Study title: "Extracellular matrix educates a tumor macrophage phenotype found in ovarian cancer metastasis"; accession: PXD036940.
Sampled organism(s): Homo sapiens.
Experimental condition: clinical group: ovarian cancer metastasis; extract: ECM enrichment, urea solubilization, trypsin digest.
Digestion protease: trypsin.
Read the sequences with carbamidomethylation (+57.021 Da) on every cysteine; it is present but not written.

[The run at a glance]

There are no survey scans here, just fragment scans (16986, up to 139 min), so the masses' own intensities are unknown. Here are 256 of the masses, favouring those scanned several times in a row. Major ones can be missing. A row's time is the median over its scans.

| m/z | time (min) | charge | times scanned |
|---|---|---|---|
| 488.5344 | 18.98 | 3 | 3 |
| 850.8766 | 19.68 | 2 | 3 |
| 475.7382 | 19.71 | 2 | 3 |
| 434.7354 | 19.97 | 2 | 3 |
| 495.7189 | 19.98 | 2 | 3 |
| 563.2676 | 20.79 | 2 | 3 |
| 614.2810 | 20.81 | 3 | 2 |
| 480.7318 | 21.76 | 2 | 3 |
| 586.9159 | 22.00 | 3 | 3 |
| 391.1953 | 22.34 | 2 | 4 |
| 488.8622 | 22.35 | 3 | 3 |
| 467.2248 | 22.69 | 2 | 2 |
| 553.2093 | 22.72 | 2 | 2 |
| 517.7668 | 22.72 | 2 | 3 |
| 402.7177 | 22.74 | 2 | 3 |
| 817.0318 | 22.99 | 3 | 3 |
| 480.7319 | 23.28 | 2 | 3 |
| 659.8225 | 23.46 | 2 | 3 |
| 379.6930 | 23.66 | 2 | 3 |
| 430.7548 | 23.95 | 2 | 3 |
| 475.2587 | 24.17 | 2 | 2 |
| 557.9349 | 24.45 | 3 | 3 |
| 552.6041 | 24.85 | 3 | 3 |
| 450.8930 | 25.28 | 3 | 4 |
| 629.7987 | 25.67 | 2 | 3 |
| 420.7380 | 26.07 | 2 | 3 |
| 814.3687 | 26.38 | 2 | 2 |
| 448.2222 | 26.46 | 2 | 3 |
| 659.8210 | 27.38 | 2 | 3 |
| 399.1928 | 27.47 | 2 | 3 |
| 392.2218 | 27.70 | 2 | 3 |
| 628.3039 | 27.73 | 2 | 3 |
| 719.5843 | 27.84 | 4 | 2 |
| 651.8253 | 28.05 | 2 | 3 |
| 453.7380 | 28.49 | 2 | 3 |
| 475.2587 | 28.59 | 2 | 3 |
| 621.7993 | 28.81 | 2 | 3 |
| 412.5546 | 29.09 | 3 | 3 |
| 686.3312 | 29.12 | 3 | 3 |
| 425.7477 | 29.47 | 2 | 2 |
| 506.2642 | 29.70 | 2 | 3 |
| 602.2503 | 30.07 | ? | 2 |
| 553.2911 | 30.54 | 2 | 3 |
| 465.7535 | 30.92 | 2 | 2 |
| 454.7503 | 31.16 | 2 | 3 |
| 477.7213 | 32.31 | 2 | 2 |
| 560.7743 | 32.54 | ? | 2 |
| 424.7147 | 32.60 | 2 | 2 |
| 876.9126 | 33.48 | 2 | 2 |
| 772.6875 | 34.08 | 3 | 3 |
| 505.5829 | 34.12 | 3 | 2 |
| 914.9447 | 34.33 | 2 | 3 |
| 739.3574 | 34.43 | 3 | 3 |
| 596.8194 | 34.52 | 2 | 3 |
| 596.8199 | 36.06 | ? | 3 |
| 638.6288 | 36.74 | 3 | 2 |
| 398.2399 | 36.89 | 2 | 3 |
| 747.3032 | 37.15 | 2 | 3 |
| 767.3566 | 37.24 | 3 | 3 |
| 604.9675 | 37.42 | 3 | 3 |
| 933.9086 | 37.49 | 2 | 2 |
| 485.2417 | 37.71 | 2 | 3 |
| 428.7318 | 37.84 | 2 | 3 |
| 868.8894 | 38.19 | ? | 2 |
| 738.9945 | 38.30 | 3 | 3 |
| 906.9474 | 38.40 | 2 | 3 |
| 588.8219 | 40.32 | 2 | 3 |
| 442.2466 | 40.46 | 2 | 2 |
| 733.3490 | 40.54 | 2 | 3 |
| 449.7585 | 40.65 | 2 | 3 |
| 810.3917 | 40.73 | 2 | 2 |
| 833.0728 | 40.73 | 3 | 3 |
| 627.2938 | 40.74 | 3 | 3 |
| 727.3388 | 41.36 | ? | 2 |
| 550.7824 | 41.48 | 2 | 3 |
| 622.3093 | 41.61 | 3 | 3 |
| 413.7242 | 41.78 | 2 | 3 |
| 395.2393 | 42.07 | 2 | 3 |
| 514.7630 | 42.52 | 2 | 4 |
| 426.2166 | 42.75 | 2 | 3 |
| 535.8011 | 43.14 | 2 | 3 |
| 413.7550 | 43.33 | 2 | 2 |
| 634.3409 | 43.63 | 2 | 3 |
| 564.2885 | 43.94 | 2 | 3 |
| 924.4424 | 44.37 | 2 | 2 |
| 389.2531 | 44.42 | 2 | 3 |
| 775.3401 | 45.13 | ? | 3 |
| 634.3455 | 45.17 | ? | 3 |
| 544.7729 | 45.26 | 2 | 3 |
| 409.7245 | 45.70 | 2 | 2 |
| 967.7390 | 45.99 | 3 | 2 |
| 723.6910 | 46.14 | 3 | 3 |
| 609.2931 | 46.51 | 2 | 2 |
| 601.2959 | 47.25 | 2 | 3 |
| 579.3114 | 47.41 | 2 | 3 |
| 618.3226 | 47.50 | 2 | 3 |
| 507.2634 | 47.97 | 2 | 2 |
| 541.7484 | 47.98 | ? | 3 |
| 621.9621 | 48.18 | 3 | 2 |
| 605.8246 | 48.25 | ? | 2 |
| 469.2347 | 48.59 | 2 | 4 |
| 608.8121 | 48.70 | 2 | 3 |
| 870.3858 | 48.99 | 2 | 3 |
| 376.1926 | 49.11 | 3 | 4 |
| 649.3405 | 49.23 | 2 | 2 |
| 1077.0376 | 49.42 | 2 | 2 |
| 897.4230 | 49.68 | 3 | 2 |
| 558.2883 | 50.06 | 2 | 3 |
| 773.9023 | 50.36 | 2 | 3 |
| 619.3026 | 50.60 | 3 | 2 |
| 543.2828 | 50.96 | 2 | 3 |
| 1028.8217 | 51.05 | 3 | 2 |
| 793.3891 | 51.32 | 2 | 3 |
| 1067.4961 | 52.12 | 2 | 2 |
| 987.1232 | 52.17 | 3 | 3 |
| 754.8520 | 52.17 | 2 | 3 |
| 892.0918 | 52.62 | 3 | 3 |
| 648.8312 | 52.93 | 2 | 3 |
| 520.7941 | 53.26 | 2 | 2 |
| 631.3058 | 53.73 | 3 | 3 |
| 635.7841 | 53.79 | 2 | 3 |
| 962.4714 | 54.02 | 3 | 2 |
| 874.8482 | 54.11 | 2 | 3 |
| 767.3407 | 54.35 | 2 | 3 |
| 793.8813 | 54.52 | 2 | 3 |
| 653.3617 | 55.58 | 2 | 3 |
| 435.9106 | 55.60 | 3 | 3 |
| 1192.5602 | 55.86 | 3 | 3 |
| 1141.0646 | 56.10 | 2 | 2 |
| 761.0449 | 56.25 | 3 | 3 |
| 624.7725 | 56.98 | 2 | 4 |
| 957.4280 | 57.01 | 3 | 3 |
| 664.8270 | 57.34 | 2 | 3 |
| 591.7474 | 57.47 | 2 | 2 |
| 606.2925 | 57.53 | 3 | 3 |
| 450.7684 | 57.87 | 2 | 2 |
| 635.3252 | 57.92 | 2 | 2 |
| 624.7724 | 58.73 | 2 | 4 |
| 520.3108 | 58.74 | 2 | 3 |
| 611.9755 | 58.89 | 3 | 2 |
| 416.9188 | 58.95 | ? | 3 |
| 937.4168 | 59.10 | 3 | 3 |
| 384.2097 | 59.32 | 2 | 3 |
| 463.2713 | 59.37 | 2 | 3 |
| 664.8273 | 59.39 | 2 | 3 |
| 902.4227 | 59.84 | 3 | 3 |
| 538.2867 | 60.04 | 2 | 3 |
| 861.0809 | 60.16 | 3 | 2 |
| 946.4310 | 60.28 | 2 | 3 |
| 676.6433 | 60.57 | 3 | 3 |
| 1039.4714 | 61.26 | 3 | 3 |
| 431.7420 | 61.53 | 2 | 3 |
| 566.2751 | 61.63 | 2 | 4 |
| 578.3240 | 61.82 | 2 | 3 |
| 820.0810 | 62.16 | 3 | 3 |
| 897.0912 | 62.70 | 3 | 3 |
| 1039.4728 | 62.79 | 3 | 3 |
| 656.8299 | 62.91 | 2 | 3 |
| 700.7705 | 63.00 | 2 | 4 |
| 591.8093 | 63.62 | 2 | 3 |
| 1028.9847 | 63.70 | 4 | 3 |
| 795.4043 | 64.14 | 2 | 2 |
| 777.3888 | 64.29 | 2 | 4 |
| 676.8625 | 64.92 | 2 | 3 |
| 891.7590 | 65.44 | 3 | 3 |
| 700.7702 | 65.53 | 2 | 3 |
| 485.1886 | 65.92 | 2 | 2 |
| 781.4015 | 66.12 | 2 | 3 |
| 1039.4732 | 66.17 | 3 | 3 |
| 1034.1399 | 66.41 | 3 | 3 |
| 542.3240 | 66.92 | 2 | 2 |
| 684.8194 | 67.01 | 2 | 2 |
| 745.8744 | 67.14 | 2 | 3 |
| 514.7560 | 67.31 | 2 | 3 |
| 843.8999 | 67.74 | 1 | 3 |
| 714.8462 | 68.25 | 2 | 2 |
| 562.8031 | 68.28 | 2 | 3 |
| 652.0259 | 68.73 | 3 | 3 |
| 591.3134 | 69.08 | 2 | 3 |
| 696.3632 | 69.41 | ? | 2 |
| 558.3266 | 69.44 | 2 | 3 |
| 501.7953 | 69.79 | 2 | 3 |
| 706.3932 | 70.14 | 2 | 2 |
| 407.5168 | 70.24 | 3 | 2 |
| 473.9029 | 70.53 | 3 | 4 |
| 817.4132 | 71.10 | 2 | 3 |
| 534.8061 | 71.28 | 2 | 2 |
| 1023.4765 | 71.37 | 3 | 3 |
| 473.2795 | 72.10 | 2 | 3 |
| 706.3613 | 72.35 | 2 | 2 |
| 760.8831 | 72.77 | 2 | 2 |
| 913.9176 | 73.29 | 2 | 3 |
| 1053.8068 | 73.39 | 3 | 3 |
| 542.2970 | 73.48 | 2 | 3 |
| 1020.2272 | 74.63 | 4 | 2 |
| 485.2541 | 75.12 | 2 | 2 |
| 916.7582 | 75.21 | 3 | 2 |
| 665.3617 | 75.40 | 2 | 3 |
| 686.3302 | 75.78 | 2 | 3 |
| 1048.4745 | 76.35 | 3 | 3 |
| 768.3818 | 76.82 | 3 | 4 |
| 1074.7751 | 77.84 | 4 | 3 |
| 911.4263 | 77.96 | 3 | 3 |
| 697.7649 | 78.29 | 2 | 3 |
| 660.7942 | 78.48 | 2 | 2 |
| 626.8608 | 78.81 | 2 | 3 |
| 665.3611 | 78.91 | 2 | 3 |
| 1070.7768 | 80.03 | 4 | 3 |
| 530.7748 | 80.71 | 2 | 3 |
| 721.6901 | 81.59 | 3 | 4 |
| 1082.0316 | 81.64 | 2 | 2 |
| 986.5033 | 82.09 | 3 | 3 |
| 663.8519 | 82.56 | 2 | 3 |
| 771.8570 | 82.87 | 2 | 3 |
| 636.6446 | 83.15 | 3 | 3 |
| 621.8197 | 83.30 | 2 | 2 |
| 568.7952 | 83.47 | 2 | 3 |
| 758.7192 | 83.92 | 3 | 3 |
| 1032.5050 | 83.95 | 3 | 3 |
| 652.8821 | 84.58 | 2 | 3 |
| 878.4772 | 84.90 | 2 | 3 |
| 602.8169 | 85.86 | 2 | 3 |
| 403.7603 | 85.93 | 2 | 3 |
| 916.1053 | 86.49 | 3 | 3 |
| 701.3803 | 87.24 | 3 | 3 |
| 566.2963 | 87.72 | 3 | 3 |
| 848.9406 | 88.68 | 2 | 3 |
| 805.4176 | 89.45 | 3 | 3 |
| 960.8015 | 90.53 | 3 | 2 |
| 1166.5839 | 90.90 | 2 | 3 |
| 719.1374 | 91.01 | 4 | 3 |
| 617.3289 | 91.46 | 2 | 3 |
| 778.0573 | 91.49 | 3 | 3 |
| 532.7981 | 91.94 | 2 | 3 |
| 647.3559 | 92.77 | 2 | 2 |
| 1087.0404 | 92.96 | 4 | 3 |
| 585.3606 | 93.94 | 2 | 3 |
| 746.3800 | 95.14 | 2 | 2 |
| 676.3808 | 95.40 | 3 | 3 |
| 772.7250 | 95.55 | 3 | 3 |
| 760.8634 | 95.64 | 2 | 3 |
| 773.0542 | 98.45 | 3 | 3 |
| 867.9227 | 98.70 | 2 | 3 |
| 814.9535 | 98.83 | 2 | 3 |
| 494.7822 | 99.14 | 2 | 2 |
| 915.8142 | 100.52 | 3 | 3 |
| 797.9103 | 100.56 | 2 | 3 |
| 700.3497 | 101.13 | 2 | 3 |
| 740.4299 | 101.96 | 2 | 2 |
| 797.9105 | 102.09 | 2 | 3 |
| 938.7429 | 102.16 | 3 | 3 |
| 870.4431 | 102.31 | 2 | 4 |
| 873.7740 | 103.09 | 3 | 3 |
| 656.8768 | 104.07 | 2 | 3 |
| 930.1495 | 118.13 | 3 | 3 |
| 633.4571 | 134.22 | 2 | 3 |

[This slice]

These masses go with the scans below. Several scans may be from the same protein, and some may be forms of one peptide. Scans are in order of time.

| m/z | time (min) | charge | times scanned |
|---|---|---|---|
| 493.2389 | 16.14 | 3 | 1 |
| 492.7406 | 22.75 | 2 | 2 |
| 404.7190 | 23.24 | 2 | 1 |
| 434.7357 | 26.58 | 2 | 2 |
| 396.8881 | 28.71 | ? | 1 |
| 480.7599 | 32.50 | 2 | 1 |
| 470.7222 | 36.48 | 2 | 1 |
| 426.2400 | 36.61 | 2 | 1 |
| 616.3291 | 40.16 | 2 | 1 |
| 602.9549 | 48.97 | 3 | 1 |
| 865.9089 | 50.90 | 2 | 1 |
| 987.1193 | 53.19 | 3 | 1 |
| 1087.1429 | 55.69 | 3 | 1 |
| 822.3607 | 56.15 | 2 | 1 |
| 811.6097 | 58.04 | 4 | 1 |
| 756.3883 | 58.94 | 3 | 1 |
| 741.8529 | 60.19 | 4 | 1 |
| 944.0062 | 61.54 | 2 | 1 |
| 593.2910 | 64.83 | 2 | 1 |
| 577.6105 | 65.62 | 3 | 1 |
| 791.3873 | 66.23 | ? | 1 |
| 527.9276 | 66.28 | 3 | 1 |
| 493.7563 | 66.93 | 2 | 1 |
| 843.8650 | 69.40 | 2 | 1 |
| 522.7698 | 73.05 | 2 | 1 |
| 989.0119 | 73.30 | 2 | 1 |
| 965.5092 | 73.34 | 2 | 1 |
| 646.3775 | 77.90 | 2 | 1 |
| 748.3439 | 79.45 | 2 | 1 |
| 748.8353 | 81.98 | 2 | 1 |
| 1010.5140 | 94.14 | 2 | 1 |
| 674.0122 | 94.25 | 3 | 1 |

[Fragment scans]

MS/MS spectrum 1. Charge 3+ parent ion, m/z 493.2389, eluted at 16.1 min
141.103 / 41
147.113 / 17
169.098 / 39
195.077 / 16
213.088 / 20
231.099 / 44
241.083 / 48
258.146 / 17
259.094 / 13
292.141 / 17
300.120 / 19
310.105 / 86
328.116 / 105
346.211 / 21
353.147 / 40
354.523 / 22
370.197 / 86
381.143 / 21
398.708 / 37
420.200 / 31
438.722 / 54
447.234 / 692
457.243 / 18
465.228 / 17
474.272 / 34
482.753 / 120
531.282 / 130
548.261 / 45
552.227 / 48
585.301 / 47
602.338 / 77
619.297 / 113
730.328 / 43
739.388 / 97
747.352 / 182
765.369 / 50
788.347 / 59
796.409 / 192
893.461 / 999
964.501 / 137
Marked peaks: 147.11: y1+ +K, 346.21: y3+ +AQ, 474.27: y4+ +Q, 739.39: y6+ +HQ, 370.20: y6++, 796.41: y7+ +G, 398.71: y7++, 893.46: y8+ +P, 447.23: y8++, 964.50: y9+ +A, 482.75: y9++, 531.28: y10++ +P, 259.09: b2+ +EE, 258.15: y2-NH3+, 457.24: y4-NH3+, 585.30: y5-NH3+, 438.72: y8-NH3++, 241.08: b2-H2O+, 328.12: b3-H2O+, 231.10: a2+, 141.10: internal-AP-CO, 169.10: internal-AP, 292.14: internal-PGH, 420.20: internal-PGHQ, 548.26: internal-PGHQQ, 619.30: internal-PGHQQA
Potential peptides:
  EESAPAPGHQQAQK: secure
Source protein: Perilipin-1 (PLIN1, O60240)

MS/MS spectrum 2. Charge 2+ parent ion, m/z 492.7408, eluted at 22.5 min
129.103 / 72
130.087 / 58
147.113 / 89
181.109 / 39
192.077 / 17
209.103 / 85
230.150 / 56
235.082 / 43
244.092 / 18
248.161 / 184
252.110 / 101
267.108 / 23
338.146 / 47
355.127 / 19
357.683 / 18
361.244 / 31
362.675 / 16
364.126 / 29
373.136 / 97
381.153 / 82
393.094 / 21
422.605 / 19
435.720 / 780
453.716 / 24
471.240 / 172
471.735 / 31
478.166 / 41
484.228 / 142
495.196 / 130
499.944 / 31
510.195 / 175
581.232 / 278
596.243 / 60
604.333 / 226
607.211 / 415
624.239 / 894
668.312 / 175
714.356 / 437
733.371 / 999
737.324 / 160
Marked peaks: 147.11: y1+ +K, 248.16: y2+ +T, 361.24: y3+ +I, 604.33: y5+ +NE, 733.37: y6+ +E, 435.72: y7++ +H, 252.11: b2+ +(carb)-AH, 381.15: b3+ +E, 495.20: b4+ +N, 624.24: b5+ +E, 737.32: b6+ +I, 129.10: y1-H2O+, 130.09: y1-NH3+, 230.15: y2-H2O+, 478.17: b4-NH3+, 607.21: b5-NH3+, 596.24: a5+, 484.23: prec-NH3++, 244.09: internal-EN, 267.11: internal-HE, 355.13: internal-ENE-H2O, 373.14: internal-ENE, 510.20: internal-HENE
Potential peptides:
  (carb)-AHENEITK: probable
Source protein: Decorin (DCN, P07585)

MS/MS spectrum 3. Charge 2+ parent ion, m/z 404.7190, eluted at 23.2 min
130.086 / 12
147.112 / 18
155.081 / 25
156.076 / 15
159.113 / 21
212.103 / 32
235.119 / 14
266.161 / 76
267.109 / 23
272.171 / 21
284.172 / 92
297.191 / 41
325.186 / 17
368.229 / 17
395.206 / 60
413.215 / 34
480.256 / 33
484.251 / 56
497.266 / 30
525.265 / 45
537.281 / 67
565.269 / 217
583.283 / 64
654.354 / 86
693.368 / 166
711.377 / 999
Marked peaks: 147.11: y1+ +K, 284.17: y2+ +H, 413.22: y3+ +E, 484.25: y4+ +A, 654.35: y6+ +GL, 711.38: y7+ +G, 155.08: b2+ +PG, 212.10: b3+ +G, 325.19: b4+ +L, 525.27: b6+ +AE, 130.09: y1-NH3+, 266.16: y2-H2O+, 395.21: y3-H2O+, 693.37: y7-H2O+, 297.19: a4+, 267.11: internal-EH
Potential peptides:
  PGGLAEHK: secure
Source protein: Decorin (DCN, P07585)

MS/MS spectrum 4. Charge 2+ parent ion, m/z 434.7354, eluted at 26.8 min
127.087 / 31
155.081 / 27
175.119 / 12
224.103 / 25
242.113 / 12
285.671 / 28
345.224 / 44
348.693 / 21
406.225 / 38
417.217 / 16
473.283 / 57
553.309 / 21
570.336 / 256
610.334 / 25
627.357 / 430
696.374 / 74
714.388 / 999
Marked peaks: 175.12: y1+ +R, 345.22: y3+ +GI, 473.28: y4+ +Q, 570.34: y5+ +P, 285.67: y5++, 627.36: y6+ +G, 714.39: y7+ +S, 406.23: y8++ +P, 155.08: b2+ +GP, 242.11: b3+ +S, 553.31: y5-NH3+, 610.33: y6-NH3+, 696.37: y7-H2O+, 348.69: y7-H2O++, 224.10: b3-H2O+, 127.09: a2+
Potential peptides:
  GPSGPQGIR: secure
Source protein: Collagen alpha-2(I) chain (COL1A2, P08123)

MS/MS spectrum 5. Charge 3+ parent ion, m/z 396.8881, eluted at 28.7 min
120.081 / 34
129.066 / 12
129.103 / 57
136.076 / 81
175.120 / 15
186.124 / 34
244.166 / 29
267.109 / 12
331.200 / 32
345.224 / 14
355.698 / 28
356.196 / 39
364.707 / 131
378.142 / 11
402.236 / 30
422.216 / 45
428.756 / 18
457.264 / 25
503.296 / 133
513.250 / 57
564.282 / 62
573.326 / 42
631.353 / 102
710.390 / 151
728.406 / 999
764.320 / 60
Marked peaks: 175.12: y1+ +R, 345.22: y3+ +VA, 503.30: y5+ +GT, 631.35: y6+ +Q, 728.41: y7+ +P, 364.71: y7++, 428.76: y8++ +K, 457.26: y9++ +G, 129.07: b2+ +GA, 710.39: y7-H2O+, 355.70: y7-H2O++, 356.20: y7-NH3++, 186.12: internal-GK, 120.08: immonium F
Potential peptides:
  GAFGKPQGTVAR: secure
Source protein: Large ribosomal subunit protein uL16 (RPL10, P27635) (or a close relative)

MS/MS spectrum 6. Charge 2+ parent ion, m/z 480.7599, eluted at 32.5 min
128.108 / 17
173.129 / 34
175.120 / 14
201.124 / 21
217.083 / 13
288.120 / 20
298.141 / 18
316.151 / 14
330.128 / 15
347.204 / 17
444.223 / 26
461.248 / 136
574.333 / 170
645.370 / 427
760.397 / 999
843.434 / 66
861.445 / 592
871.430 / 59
Marked peaks: 175.12: y1+ +R, 347.20: y3+ +AT, 461.25: y4+ +N, 574.33: y5+ +L, 645.37: y6+ +A, 760.40: y7+ +D, 861.45: y8+ +T, 201.12: b2+ +VT, 316.15: b3+ +D, 444.22: y4-NH3+, 843.43: y8-H2O+, 298.14: b3-H2O+, 173.13: a2+, 217.08: internal-TD, 288.12: internal-TDA
Potential peptides:
  VTDALNATR: secure
Source protein: 60 kDa heat shock protein, mitochondrial (HSPD1, P10809)

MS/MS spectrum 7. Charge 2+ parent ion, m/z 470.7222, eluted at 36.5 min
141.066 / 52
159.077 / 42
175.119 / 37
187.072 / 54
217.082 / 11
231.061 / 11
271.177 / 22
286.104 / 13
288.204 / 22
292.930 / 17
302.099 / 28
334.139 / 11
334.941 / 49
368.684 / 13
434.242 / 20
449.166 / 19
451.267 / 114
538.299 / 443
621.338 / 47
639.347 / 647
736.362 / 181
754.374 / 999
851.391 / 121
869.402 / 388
Marked peaks: 175.12: y1+ +R, 639.35: y5+, 754.37: y6+ +D, 187.07: b2+ +DA, 302.10: b3+ +D, 621.34: y5-H2O+, 736.36: y6-H2O+, 368.68: y6-H2O++, 159.08: a2+
Potential peptides:
  DADLYTSR: favoured
Source protein: Neurotrophic factor BDNF precursor form (BDNF, P23560), if the peptide is right

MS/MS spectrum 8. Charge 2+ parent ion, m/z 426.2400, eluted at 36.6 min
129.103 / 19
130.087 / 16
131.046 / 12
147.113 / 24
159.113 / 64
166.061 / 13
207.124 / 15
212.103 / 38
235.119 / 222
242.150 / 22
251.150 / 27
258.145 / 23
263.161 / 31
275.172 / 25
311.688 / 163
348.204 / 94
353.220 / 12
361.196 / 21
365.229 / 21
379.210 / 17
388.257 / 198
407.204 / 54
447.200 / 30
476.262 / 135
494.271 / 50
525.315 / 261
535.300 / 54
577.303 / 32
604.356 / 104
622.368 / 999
Marked peaks: 147.11: y1+ +K, 275.17: y2+ +Q, 388.26: y3+ +L, 525.32: y4+ +H, 263.16: y4++, 622.37: y5+ +P, 311.69: y5++, 131.05: b1+ +(carb)-S, 129.10: y1-H2O+, 130.09: y1-NH3+, 258.15: y2-NH3+, 212.10: b2-H2O+, 207.12: internal-PH-CO, 235.12: internal-PH, 242.15: internal-LQ, 251.15: internal-HL, 348.20: internal-PHL, 379.21: internal-HLQ, 476.26: internal-PHLQ
Potential peptides:
  (carb)-SVPHLQK: probable
Source protein: Annexin A2 (ANXA2, P07355) (or a close relative)

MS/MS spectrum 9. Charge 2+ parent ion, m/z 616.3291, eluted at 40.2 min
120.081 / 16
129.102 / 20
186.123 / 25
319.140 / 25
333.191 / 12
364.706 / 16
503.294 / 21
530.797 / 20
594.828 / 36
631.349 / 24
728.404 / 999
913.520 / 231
Marked peaks: 503.29: y5+, 631.35: y6+ +Q, 728.40: y7+ +P, 364.71: y7++, 913.52: y9+ +GK, 530.80: y10++ +F, 319.14: b3+ +(carb)-GAF, 186.12: internal-GK, 333.19: internal-FGK, 120.08: immonium F
Potential peptides:
  (carb)-GAFGKPQGTVAR: outside chance
Source protein: Large ribosomal subunit protein uL16 (RPL10, P27635) (or a close relative), if the peptide is right

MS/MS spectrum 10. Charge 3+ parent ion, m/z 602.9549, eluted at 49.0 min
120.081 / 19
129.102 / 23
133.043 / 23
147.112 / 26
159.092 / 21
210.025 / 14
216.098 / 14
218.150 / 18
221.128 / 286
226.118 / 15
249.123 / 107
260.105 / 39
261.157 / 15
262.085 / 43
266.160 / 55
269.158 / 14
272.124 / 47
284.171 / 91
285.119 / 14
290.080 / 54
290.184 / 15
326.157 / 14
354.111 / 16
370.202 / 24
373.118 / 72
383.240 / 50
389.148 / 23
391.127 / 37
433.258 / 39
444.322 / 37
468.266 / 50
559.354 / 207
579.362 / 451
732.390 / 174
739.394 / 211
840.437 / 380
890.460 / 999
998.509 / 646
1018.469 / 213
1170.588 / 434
Marked peaks: 147.11: y1+ +K, 284.17: y2+ +H, 383.24: y3+ +V, 579.36: y5+ +PV, 290.18: y5++, 739.39: y6+ +C, 370.20: y6++, 840.44: y7+ +T, 998.51: y9+ +SA, 1170.59: y11+ +TA, 249.12: b2+ +TF, 129.10: y1-H2O+, 266.16: y2-H2O+, 221.13: a2+, 260.11: internal-VC, 262.09: internal-TC, 290.08: internal-CE, 373.12: internal-CET-H2O, 389.15: internal-VCE, 391.13: internal-CET, 433.26: internal-PVVH, 120.08: immonium F, 133.04: immonium C(cam)
Potential peptides:
  TFVCETASATCPVVHK: secure
Source protein: Collagen alpha-1(XIV) chain (COL14A1, Q05707)

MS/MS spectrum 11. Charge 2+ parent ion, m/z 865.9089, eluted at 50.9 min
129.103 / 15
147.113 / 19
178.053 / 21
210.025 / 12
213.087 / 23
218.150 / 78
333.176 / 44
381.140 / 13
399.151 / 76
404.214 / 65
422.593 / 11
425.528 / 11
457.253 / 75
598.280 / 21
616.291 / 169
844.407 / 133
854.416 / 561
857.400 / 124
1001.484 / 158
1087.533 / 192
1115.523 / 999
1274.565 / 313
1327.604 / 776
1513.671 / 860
Marked peaks: 147.11: y1+ +K, 218.15: y2+ +A, 333.18: y3+ +D, 404.21: y4+ +A, 616.29: y6+ +PD, 1274.57: y12+, 457.25: b4+, 854.42: b8+, 1001.48: b9+ +F, 1115.52: b10+ +N, 1327.60: b12+ +PD, 1513.67: b14+ +AD, 129.10: y1-H2O+, 598.28: y6-H2O+, 1087.53: a10+, 857.40: prec-NH3++, 213.09: internal-PD, 399.15: internal-PDAD
Potential peptides:
  (carb)-GTVRPANDFNPDADAK: probable
Source protein: Annexin A6 (ANXA6, P08133)

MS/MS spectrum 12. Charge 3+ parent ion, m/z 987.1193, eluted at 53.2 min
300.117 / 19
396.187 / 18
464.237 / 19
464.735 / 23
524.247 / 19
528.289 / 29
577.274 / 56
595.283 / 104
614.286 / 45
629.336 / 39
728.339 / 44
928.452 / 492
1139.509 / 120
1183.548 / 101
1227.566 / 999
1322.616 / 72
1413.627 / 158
Marked peaks: 528.29: y6+, 629.34: y7+ +T, 464.24: y10++ +P(ox)GQ, 396.19: b5+, 524.25: b7+ +AG, 595.28: b8+ +A, 1322.62: b15+, 577.27: b8-H2O+
Potential peptides:
  GPP(ox)GAAGAP(ox)GPQGFQGPAGEP(ox)GEP(ox)GQTGPAGAR: outside chance
Source protein: Collagen alpha-2(I) chain (COL1A2, P08123), if the peptide is right

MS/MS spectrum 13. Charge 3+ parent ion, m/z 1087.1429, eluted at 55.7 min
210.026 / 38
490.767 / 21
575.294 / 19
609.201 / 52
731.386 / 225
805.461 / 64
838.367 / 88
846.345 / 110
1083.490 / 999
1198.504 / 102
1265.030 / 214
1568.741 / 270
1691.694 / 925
Marked peaks: 1083.49: y10+, 1198.50: y11+ +D, 1691.69: y15+, 846.35: y15++, 1265.03: y24++, 575.29: b6+, 731.39: b8+ +GV, 1568.74: b17+, 609.20: internal-P(ox)GYCD
Potential peptides:
  GPP(ox)GHLGVP(ox)GP(ox)QGPSGQP(ox)GYCDPSSCSAYGVR: outside chance
  GPP(ox)GHLGVP(ox)GPQGP(ox)SGQP(ox)GYCDPSSCSAYGVR: outside chance
The fragments leave the site open.
Source protein: Collagen alpha-1(XIV) chain (COL14A1, Q05707), if the peptide is right

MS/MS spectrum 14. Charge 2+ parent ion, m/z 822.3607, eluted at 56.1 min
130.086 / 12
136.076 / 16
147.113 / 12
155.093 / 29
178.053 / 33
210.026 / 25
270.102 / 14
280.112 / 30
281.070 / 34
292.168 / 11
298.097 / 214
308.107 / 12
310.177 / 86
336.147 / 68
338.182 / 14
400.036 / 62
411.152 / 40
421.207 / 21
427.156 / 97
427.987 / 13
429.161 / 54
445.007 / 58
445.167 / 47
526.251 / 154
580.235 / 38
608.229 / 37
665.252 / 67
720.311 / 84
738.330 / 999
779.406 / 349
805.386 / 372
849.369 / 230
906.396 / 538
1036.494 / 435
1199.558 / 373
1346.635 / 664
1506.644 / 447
Marked peaks: 147.11: y1+ +K, 310.18: y2+ +Y, 526.25: y4+ +SE, 738.33: y6+ +PD, 1036.49: y9+ +GLQ, 1199.56: y10+ +Y, 1346.64: y11+ +F, 298.10: b2+ +HC, 445.17: b3+ +F, 608.23: b4+ +Y, 665.25: b5+ +G, 906.40: b7+ +LQ, 130.09: y1-NH3+, 292.17: y2-H2O+, 421.21: y3-H2O+, 849.37: y7-NH3+, 427.16: b3-H2O+, 270.10: a2+, 580.24: a4+, 280.11: internal-CF-CO, 308.11: internal-CF, 429.16: internal-PDSE, 136.08: immonium Y
Potential peptides:
  HCFYGLQPDSEYK: secure
Source protein: Collagen alpha-1(XIV) chain (COL14A1, Q05707)

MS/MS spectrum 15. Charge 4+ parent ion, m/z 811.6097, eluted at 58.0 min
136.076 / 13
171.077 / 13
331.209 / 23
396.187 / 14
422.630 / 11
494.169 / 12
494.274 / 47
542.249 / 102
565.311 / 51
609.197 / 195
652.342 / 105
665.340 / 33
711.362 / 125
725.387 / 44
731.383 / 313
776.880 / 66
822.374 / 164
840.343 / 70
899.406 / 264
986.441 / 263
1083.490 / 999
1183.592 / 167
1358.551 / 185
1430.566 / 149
Marked peaks: 331.21: y3+ +GVR, 494.27: y4+ +Y, 565.31: y5+ +A, 652.34: y6+ +S, 899.41: y8+ +SC, 986.44: y9+ +S, 1083.49: y10+ +P, 542.25: y10++, 1358.55: y12+ +CD, 731.38: b8+, 1183.59: b13+, 776.88: b17++, 171.08: internal-P(ox)G, 396.19: internal-P(ox)GPQ, 494.17: internal-P(ox)GYC, 609.20: internal-P(ox)GYCD, 136.08: immonium Y
Potential peptides:
  GPP(ox)GHLGVP(ox)GPQGPSGQP(ox)GYCDPSSCSAYGVR: outside chance
  GP(ox)PGHLGVP(ox)GPQGPSGQP(ox)GYCDPSSCSAYGVR: outside chance
The fragments leave the site open.
Source protein: Collagen alpha-1(XIV) chain (COL14A1, Q05707), if the peptide is right

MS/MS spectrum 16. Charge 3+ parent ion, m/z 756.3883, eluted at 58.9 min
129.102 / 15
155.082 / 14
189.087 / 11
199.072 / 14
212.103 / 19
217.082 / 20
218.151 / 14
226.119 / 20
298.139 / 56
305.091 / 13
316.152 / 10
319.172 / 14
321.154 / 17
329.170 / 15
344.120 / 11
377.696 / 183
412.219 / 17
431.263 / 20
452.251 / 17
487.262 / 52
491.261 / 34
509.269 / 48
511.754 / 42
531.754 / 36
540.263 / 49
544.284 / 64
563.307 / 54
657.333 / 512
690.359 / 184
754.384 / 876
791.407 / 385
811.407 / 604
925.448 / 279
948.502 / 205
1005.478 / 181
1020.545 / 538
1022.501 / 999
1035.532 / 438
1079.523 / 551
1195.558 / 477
Marked peaks: nothing assigned
Potential peptides: not identified

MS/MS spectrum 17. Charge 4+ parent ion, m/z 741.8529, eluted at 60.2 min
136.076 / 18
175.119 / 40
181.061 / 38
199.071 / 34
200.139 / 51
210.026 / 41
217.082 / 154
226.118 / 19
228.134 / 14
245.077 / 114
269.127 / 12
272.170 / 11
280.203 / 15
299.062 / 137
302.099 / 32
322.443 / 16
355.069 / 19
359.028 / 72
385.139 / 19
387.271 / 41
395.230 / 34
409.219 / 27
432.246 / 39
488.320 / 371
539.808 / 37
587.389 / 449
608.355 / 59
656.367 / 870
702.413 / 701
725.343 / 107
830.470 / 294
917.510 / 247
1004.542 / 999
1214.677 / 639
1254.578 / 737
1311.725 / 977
Marked peaks: 175.12: y1+ +R, 387.27: y3+ +VL, 488.32: y4+ +T, 587.39: y5+ +V, 702.41: y6+ +N(deam), 830.47: y7+ +Q, 917.51: y8+ +S, 1004.54: y9+ +S, 1214.68: y11+ +PI, 1311.73: y12+ +P, 656.37: y12++, 245.08: b2+ +DE, 302.10: b3+ +G, 385.14: b4-H2O+, 217.08: a2+, 395.23: internal-SPPI, 136.08: immonium Y
Potential peptides:
  DEGTYTCALHHSGHSPPISSQN(deam)VTVLR: probable
Source protein: Thy-1 membrane glycoprotein (THY1, P04216)

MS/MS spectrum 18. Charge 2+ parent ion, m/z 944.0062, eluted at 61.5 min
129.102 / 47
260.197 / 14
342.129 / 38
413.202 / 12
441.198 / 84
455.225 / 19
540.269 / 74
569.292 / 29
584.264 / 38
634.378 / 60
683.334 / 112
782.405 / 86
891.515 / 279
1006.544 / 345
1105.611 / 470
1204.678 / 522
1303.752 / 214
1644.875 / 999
Marked peaks: 260.20: y2+ +LK, 634.38: y6+, 891.52: y9+ +GTV, 1006.54: y10+ +D, 1105.61: y11+ +V, 1204.68: y12+ +V, 1303.75: y13+ +V, 1644.88: y16+ +PDE, 455.23: b5+, 584.26: b6+ +E, 683.33: b7+ +V, 782.41: b8+ +V, 129.10: y1-H2O+, 342.13: internal-PDE, 441.20: internal-PDEV, 540.27: internal-PDEVV
Potential peptides:
  GGKPDEVVVDGTVSSTVLK: secure
Source protein: Collagen alpha-1(XIV) chain (COL14A1, Q05707)

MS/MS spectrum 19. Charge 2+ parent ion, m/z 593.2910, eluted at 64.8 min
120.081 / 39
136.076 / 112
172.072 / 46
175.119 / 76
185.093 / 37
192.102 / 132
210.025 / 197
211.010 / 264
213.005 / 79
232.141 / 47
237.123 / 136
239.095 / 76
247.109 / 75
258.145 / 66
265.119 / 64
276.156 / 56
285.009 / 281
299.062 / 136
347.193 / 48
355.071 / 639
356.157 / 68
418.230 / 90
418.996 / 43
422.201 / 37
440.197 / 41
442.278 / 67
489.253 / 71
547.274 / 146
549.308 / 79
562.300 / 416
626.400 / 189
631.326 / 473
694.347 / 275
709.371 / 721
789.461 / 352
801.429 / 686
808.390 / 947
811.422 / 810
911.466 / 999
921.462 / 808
Marked peaks: 276.16: y2+ +Q(deam)K, 347.19: y3+ +A, 418.23: y4+ +A, 547.27: y5+ +E, 694.35: y6+ +F, 808.39: y7+ +N, 921.46: y8+ +L, 265.12: b2+ +YT, 258.15: y2-H2O+, 247.11: b2-H2O+, 237.12: a2+, 120.08: immonium F, 136.08: immonium Y
Potential peptides:
  YTLNFEAAQ(deam)K: secure
Source protein: Versican core protein (VCAN, P13611)

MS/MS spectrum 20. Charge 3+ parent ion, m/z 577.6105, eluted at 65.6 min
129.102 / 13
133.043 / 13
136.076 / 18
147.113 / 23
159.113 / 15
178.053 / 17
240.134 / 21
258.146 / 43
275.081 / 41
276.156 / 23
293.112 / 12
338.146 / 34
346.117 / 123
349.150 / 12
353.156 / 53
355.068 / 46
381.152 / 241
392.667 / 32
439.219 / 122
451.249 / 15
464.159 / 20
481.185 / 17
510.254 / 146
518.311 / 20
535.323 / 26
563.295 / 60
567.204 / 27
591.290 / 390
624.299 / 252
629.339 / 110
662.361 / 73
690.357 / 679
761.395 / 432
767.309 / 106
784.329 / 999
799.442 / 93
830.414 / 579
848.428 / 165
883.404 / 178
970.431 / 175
Marked peaks: 147.11: y1+ +K, 276.16: y2+ +E, 439.22: y3+ +Y, 510.25: y4+ +A, 624.30: y5+ +N, 784.33: y6+ +C, 392.67: y6++, 883.40: y7+ +V, 970.43: y8+ +S, 381.15: b3+ +(carb)-EAH, 591.29: b5+ +PL, 690.36: b6+ +V, 761.40: b7+ +A, 848.43: b8+ +S, 129.10: y1-H2O+, 258.15: y2-H2O+, 767.31: y6-NH3+, 830.41: b8-H2O+, 353.16: a3+, 563.30: a5+, 662.36: a6+, 275.08: internal-CN, 293.11: internal-YE, 346.12: internal-CNA, 349.15: internal-NAY, 133.04: immonium C(cam), 136.08: immonium Y
Potential peptides:
  (carb)-EAHPLVASVCNAYEK: probable
Source protein: Perilipin-1 (PLIN1, O60240)

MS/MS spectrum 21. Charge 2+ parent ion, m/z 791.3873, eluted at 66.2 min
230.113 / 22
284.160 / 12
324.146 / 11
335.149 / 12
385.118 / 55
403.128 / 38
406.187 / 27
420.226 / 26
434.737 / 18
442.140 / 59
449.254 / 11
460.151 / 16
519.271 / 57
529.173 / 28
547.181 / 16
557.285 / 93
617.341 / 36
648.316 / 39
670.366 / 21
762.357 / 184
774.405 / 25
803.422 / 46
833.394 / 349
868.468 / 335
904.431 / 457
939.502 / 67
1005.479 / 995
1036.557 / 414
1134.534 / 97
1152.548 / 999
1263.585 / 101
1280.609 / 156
Marked peaks: 335.15: y2+ +CR, 406.19: y3+ +A, 519.27: y4+ +L, 648.32: y5+ +E, 762.36: y6+ +N, 833.39: y7+ +A, 904.43: y8+ +A, 1005.48: y9+ +T, 1152.55: y10+ +F, 1280.61: y11+ +Q, 1134.53: y10-H2O+, 1263.59: y11-NH3+, 284.16: b3-H2O+, 230.11: internal-TQ
Potential peptides:
  LSTQFTAANELACR: secure
Source protein: Perilipin-1 (PLIN1, O60240)

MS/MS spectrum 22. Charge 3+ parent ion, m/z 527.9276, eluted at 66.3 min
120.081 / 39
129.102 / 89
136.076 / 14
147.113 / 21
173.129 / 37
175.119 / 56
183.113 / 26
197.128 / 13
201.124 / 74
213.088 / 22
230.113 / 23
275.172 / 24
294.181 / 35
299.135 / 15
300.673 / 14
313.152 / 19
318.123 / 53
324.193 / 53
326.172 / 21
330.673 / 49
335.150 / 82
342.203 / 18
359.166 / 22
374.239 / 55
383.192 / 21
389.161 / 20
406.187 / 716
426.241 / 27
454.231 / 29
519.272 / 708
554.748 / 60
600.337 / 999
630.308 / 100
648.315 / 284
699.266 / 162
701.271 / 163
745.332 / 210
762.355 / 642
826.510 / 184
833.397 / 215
Same neutral mass as scan 21, in a different charge state and at about the same time. The peaks in common include scan 21's y2+, y3+, y4+, y5+, y6+ and y7+.
Marked peaks: 175.12: y1+ +R, 335.15: y2+ +C, 406.19: y3+ +A, 519.27: y4+ +L, 648.32: y5+ +E, 762.36: y6+ +N, 833.40: y7+ +A, 201.12: b2+ +LS, 318.12: y2-NH3+, 389.16: y3-NH3+, 630.31: y5-H2O+, 745.33: y6-NH3+, 183.11: b2-H2O+, 173.13: a2+, 230.11: internal-TQ, 120.08: immonium F
Potential peptides:
  LSTQFTAANELACR: secure
Source protein: Perilipin-1 (PLIN1, O60240)

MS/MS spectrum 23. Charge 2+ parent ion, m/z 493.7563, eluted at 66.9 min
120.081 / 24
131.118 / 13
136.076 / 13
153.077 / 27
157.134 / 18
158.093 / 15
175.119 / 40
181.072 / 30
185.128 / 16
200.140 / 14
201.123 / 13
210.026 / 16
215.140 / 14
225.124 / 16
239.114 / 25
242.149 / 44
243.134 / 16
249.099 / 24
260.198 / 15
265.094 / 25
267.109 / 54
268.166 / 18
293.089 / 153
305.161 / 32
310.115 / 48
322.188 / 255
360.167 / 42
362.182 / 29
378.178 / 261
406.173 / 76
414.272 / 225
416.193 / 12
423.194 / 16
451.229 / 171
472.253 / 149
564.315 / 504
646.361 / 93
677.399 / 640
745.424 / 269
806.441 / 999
Marked peaks: 175.12: y1+ +R, 322.19: y2+ +F, 451.23: y3+ +E, 564.32: y4+ +I, 677.40: y5+ +L, 806.44: y6+ +E, 181.07: b1+ +(carb)-H, 310.12: b2+ +E, 158.09: y1-NH3+, 305.16: y2-NH3+, 153.08: a1+, 215.14: internal-EL-CO, 225.12: internal-EL-H2O, 243.13: internal-EL, 120.08: immonium F
Potential peptides:
  (carb)-HELIEFR: probable
Source protein: Clathrin heavy chain 1 (CLTC, Q00610)

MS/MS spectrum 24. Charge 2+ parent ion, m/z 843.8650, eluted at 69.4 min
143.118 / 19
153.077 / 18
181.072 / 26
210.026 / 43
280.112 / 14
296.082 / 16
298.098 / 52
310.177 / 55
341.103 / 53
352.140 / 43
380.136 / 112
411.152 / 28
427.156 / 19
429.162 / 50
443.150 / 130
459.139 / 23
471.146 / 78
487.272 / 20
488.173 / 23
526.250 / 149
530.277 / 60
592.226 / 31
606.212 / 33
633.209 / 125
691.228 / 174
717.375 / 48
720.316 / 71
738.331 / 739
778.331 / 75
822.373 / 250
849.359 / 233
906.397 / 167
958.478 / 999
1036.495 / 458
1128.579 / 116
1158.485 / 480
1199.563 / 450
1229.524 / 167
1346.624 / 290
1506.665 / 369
Against scan 14, the neutral mass is about 43.01 Da heavier. The peaks in common include scan 14's y2+, y4+, y6+, y9+, y10+ and y11+. Moved by the same mass: that scan's b2+ to 341.10, b3+ to 488.17.
Marked peaks: 310.18: y2+ +YK, 526.25: y4+ +SE, 738.33: y6+ +PD, 1036.50: y9+ +GLQ, 1199.56: y10+ +Y, 1346.62: y11+ +F, 1506.67: y12+ +C, 181.07: b1+ +(carb)-H, 341.10: b2+ +C, 488.17: b3+ +F, 720.32: y6-H2O+, 849.36: y7-NH3+, 153.08: a1+, 429.16: internal-PDSE, 592.23: internal-PDSEY
Potential peptides:
  (carb)-HCFYGLQPDSEYK: probable
Source protein: Collagen alpha-1(XIV) chain (COL14A1, Q05707)

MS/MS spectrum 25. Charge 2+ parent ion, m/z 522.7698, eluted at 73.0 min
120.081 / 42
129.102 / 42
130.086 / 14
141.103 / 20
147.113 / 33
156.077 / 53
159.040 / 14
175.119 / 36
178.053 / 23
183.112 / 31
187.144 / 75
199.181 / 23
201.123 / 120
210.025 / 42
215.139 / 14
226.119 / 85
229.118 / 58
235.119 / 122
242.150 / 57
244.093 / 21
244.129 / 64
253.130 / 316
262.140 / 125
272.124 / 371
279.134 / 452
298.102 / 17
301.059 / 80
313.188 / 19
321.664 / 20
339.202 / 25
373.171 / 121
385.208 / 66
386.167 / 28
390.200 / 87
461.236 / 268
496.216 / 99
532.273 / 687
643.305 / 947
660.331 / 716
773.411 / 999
Marked peaks: 147.11: y1+ +K, 262.14: y2+ +D, 390.20: y3+ +Q, 461.24: y4+ +A, 532.27: y5+ +A, 660.33: y6+ +Q, 773.41: y7+ +L, 159.04: b1+ +(carb)-D, 272.12: b2+ +L, 385.21: b3+ +L, 129.10: y1-H2O+, 130.09: y1-NH3+, 373.17: y3-NH3+, 643.31: y6-NH3+, 321.66: y6-H2O++, 244.13: a2+, 242.15: internal-LQ, 244.09: internal-QD, 313.19: internal-LQA, 386.17: internal-AAQD
Potential peptides:
  (carb)-DLLQAAQDK: probable
Source protein: Laminin subunit beta-2 (LAMB2, P55268)

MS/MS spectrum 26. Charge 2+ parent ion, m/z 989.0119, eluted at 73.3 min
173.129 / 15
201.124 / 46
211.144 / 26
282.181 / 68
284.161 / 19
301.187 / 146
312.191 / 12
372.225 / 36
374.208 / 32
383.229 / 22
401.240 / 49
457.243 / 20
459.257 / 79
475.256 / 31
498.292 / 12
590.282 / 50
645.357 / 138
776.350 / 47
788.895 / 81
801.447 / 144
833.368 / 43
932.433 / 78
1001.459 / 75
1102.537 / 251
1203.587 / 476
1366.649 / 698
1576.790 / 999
Marked peaks: 301.19: y3+ +PGK, 372.23: y4+ +A, 459.26: y5+ +S, 645.36: y7+ +SV, 801.45: y9+ +GV, 1102.54: y12+ +DGE, 1203.59: y13+ +T, 1366.65: y14+ +Y, 1576.79: y16+ +PI, 788.90: y16++, 201.12: b2+ +VT, 401.24: b4+ +VT, 498.29: b5+ +P, 284.16: y3-NH3+, 282.18: b3-H2O+, 383.23: b4-H2O+, 173.13: a2+, 211.14: internal-PI, 312.19: internal-TPI, 374.21: internal-PIY, 475.26: internal-TPIY, 590.28: internal-PIYTD
Potential peptides:
  VTVTPIYTDGEGVSVSAPGK: secure
Source protein: Collagen alpha-1(XIV) chain (COL14A1, Q05707)

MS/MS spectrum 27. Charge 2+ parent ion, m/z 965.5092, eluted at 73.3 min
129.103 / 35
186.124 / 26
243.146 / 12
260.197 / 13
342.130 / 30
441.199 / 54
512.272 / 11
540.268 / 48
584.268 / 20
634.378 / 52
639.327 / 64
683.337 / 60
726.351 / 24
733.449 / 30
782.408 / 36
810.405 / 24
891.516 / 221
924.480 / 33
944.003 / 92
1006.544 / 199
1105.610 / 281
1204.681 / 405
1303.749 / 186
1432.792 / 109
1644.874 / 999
Against scan 18, this peptide measures about 43.01 Da heavier. Recurring here: scan 18's y2+, y6+, y9+, y10+, y11+, y12+, y13+ and y16+.
Marked peaks: 260.20: y2+ +LK, 634.38: y6+, 733.45: y7+ +V, 891.52: y9+ +GT, 1006.54: y10+ +D, 1105.61: y11+ +V, 1204.68: y12+ +V, 1303.75: y13+ +V, 1432.79: y14+ +E, 1644.87: y16+ +PD, 924.48: b9+, 129.10: y1-H2O+, 683.34: b14-H2O++, 186.12: internal-GK, 342.13: internal-PDE, 441.20: internal-PDEV, 540.27: internal-PDEVV
Potential peptides:
  (carb)-GGKPDEVVVDGTVSSTVLK: favoured
  GGK(carb)PDEVVVDGTVSSTVLK: outside chance
The fragments leave the site open.
Source protein: Collagen alpha-1(XIV) chain (COL14A1, Q05707)

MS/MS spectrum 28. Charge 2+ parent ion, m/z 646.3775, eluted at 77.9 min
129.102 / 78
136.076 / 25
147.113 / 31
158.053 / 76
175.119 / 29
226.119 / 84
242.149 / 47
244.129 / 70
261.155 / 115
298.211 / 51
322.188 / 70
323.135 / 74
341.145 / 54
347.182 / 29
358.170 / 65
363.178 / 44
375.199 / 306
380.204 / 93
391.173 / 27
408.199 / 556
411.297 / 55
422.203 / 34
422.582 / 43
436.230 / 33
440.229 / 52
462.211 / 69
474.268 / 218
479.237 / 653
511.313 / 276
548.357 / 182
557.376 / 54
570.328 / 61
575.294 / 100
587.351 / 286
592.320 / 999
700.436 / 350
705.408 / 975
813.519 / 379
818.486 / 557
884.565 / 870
Marked peaks: 147.11: y1+ +K, 261.16: y2+ +N, 375.20: y3+ +N, 474.27: y4+ +V, 587.35: y5+ +L, 700.44: y6+ +I, 813.52: y7+ +L, 884.57: y8+ +A, 511.31: y9++ +H, 158.05: b1+ +(carb)-N, 408.20: b3+ +LH, 479.24: b4+ +A, 592.32: b5+ +L, 705.41: b6+ +I, 818.49: b7+ +L, 129.10: y1-H2O+, 244.13: y2-NH3+, 358.17: y3-NH3+, 570.33: y5-NH3+, 391.17: b3-NH3+, 462.21: b4-NH3+, 575.29: b5-NH3+, 380.20: a3+, 298.21: internal-ALI, 322.19: internal-LHA, 411.30: internal-ALIL
Potential peptides:
  (carb)-NLHALILVNNK: probable
Source protein: Decorin (DCN, P07585)

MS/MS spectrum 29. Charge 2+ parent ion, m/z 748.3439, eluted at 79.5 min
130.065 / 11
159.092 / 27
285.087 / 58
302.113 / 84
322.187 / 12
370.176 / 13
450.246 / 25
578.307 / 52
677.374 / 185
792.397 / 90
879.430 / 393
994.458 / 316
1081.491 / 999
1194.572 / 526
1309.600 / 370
Marked peaks: 322.19: y2+ +FR, 450.25: y3+ +Q, 578.31: y4+ +Q, 677.37: y5+ +V, 792.40: y6+ +D, 879.43: y7+ +S, 994.46: y8+ +D, 1081.49: y9+ +S, 1194.57: y10+ +I, 1309.60: y11+ +D, 302.11: b2+ +WD, 159.09: immonium W
Potential peptides:
  WDISDSDVQQFR: secure
Source protein: Collagen alpha-1(XIV) chain (COL14A1, Q05707)

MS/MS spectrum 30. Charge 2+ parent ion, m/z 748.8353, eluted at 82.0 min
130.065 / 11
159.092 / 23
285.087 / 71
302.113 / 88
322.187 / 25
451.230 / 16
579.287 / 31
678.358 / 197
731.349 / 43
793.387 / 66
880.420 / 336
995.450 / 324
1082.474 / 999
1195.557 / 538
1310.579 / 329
Against scan 29, the neutral mass is about 0.98 Da heavier. The peaks in common include that scan's b2+ and y2+. Shifted by that mass: that scan's y3+ to 451.23, y4+ to 579.29, y5+ to 678.36, y6+ to 793.39, y7+ to 880.42.
Marked peaks: 322.19: y2+ +FR, 451.23: y3+ +Q(deam), 579.29: y4+ +Q, 678.36: y5+ +V, 793.39: y6+ +D, 880.42: y7+ +S, 995.45: y8+ +D, 1082.47: y9+ +S, 1195.56: y10+ +I, 1310.58: y11+ +D, 302.11: b2+ +WD, 159.09: immonium W
Potential peptides:
  WDISDSDVQQ(deam)FR: probable
Source protein: Collagen alpha-1(XIV) chain (COL14A1, Q05707)

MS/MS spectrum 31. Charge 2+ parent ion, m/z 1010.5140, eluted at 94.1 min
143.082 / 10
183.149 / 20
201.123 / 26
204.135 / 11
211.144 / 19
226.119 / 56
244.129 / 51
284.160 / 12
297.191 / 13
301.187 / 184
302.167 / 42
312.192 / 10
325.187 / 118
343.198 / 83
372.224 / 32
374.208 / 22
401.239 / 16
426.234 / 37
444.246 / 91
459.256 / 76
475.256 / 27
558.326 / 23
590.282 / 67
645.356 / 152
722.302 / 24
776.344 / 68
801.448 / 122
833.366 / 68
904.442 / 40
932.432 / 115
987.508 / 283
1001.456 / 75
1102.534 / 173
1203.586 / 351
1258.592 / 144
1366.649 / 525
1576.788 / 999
Against scan 26, this peptide measures about 43.00 Da heavier. Recurring here: scan 26's y4+, y5+, y7+, y9+, y12+, y13+, y14+ and y16+. Moved by the same mass: scan 26's b2+ to 244.13, b4+ to 444.25.
Marked peaks: 204.14: y2+ +GK, 301.19: y3+ +P, 372.22: y4+ +A, 459.26: y5+ +S, 558.33: y6+ +V, 645.36: y7+ +S, 801.45: y9+ +GV, 987.51: y11+ +GE, 1102.53: y12+ +D, 1203.59: y13+ +T, 1366.65: y14+ +Y, 1576.79: y16+ +PI, 143.08: b1+ +(carb)-V, 244.13: b2+ +T, 343.20: b3+ +V, 444.25: b4+ +T, 284.16: y3-NH3+, 226.12: b2-H2O+, 325.19: b3-H2O+, 426.23: b4-H2O+, 1258.59: b12-H2O+, 183.15: internal-PI-CO, 201.12: internal-TV, 211.14: internal-PI, 312.19: internal-TPI, 374.21: internal-PIY, 475.26: internal-TPIY, 590.28: internal-PIYTD
Potential peptides:
  (carb)-VTVTPIYTDGEGVSVSAPGK: probable
Source protein: Collagen alpha-1(XIV) chain (COL14A1, Q05707)

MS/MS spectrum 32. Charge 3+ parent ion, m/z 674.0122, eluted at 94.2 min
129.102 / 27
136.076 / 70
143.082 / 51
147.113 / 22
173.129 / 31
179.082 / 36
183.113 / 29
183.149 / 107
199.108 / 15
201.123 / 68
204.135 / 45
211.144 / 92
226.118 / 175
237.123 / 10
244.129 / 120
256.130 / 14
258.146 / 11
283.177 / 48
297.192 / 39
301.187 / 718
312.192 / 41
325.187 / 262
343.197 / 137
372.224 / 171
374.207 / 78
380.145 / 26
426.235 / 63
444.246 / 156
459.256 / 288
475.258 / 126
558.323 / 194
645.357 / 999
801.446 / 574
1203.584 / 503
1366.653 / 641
Same neutral mass as scan 31, in a different charge state and at about the same time. Shared peaks include scan 31's y3+, y4+, y5+, y6+, y7+, y9+, y13+ and y14+.
Marked peaks: 147.11: y1+ +K, 204.14: y2+ +G, 301.19: y3+ +P, 372.22: y4+ +A, 459.26: y5+ +S, 558.32: y6+ +V, 645.36: y7+ +S, 801.45: y9+ +GV, 1203.58: y13+, 1366.65: y14+ +Y, 143.08: b1+ +(carb)-V, 244.13: b2+ +T, 343.20: b3+ +V, 444.25: b4+ +T, 129.10: y1-H2O+, 283.18: y3-H2O+, 226.12: b2-H2O+, 325.19: b3-H2O+, 426.24: b4-H2O+, 173.13: internal-TV-CO, 183.11: internal-TV-H2O, 183.15: internal-PI-CO, 199.11: internal-TP, 201.12: internal-TV, 211.14: internal-PI, 256.13: internal-SAP, 258.15: internal-VSA, 312.19: internal-TPI, 374.21: internal-PIY, 380.15: internal-YTD, 475.26: internal-TPIY, 136.08: immonium Y
Potential peptides:
  (carb)-VTVTPIYTDGEGVSVSAPGK: favoured
Source protein: Collagen alpha-1(XIV) chain (COL14A1, Q05707), if the peptide is right

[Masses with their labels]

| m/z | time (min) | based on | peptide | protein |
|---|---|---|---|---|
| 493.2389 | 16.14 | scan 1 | EESAPAPGHQQAQK | PLIN1 |
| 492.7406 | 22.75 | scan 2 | (carb)-AHENEITK | DCN |
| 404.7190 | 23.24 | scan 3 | PGGLAEHK | DCN |
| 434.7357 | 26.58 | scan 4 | GPSGPQGIR | COL1A2 |
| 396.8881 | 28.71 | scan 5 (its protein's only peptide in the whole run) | GAFGKPQGTVAR | RPL10 (or a close relative) (rests on one peptide) |
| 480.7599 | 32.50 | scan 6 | VTDALNATR | HSPD1 |
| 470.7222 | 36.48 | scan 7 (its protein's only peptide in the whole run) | DADLYTSR (uncertain) | BDNF, if the peptide is right (rests on one peptide) |
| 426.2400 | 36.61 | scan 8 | (carb)-SVPHLQK | ANXA2 (or a close relative) |
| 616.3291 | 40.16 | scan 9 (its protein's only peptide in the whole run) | (carb)-GAFGKPQGTVAR (only a guess) | RPL10 (or a close relative), if the peptide is right (rests on one peptide) |
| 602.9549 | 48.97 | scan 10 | TFVCETASATCPVVHK | COL14A1 |
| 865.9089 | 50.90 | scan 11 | (carb)-GTVRPANDFNPDADAK | ANXA6 |
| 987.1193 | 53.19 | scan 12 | GPP(ox)GAAGAP(ox)GPQGFQGPAGEP(ox)GEP(ox)GQTGPAGAR (only a guess) | COL1A2, if the peptide is right |
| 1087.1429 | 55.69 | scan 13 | GPP(ox)GHLGVP(ox)GP(ox)QGPSGQP(ox)GYCDPSSCSAYGVR (only a guess) | COL14A1, if the peptide is right |
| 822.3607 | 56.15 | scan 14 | HCFYGLQPDSEYK | COL14A1 |
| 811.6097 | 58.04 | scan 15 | GPP(ox)GHLGVP(ox)GPQGPSGQP(ox)GYCDPSSCSAYGVR (only a guess) | COL14A1, if the peptide is right |
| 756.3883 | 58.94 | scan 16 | unlabelled | - |
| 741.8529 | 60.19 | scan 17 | DEGTYTCALHHSGHSPPISSQN(deam)VTVLR | THY1 |
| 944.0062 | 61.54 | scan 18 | GGKPDEVVVDGTVSSTVLK | COL14A1 |
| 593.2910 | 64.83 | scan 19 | YTLNFEAAQ(deam)K | VCAN |
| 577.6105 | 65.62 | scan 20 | (carb)-EAHPLVASVCNAYEK | PLIN1 |
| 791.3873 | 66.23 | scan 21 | LSTQFTAANELACR | PLIN1 |
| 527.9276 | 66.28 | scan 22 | LSTQFTAANELACR | PLIN1 |
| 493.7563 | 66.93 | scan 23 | (carb)-HELIEFR | CLTC |
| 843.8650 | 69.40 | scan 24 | (carb)-HCFYGLQPDSEYK | COL14A1 |
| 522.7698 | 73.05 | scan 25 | (carb)-DLLQAAQDK | LAMB2 |
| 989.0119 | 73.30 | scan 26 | VTVTPIYTDGEGVSVSAPGK | COL14A1 |
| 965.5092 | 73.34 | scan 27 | (carb)-GGKPDEVVVDGTVSSTVLK (site uncertain) | COL14A1 |
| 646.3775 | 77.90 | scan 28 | (carb)-NLHALILVNNK | DCN |
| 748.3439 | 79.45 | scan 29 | WDISDSDVQQFR | COL14A1 |
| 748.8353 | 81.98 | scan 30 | WDISDSDVQQ(deam)FR | COL14A1 |
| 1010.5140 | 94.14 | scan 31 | (carb)-VTVTPIYTDGEGVSVSAPGK | COL14A1 |
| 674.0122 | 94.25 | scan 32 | (carb)-VTVTPIYTDGEGVSVSAPGK (uncertain) | COL14A1, if the peptide is right |

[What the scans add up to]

- Scans 1, 20, 21 and 22: 3 peptides of Perilipin-1 (PLIN1, O60240). These scans cover residues 46-60, 80-93 and 197-210 of its 522 residues.
- Scans 2, 3 and 28: 3 peptides of Decorin (DCN, P07585). These scans cover residues 106-116, 157-164 and 285-292 of its 359 residues.
- Scans 10, 14, 18, 24, 26, 27, 29, 30 and 31: 5 peptides of Collagen alpha-1(XIV) chain (COL14A1, Q05707). These scans cover residues 392-410, 755-766, 806-825, 972-984 and 1207-1222 of its 1796 residues. Scans 13, 15 and 32 may belong here too.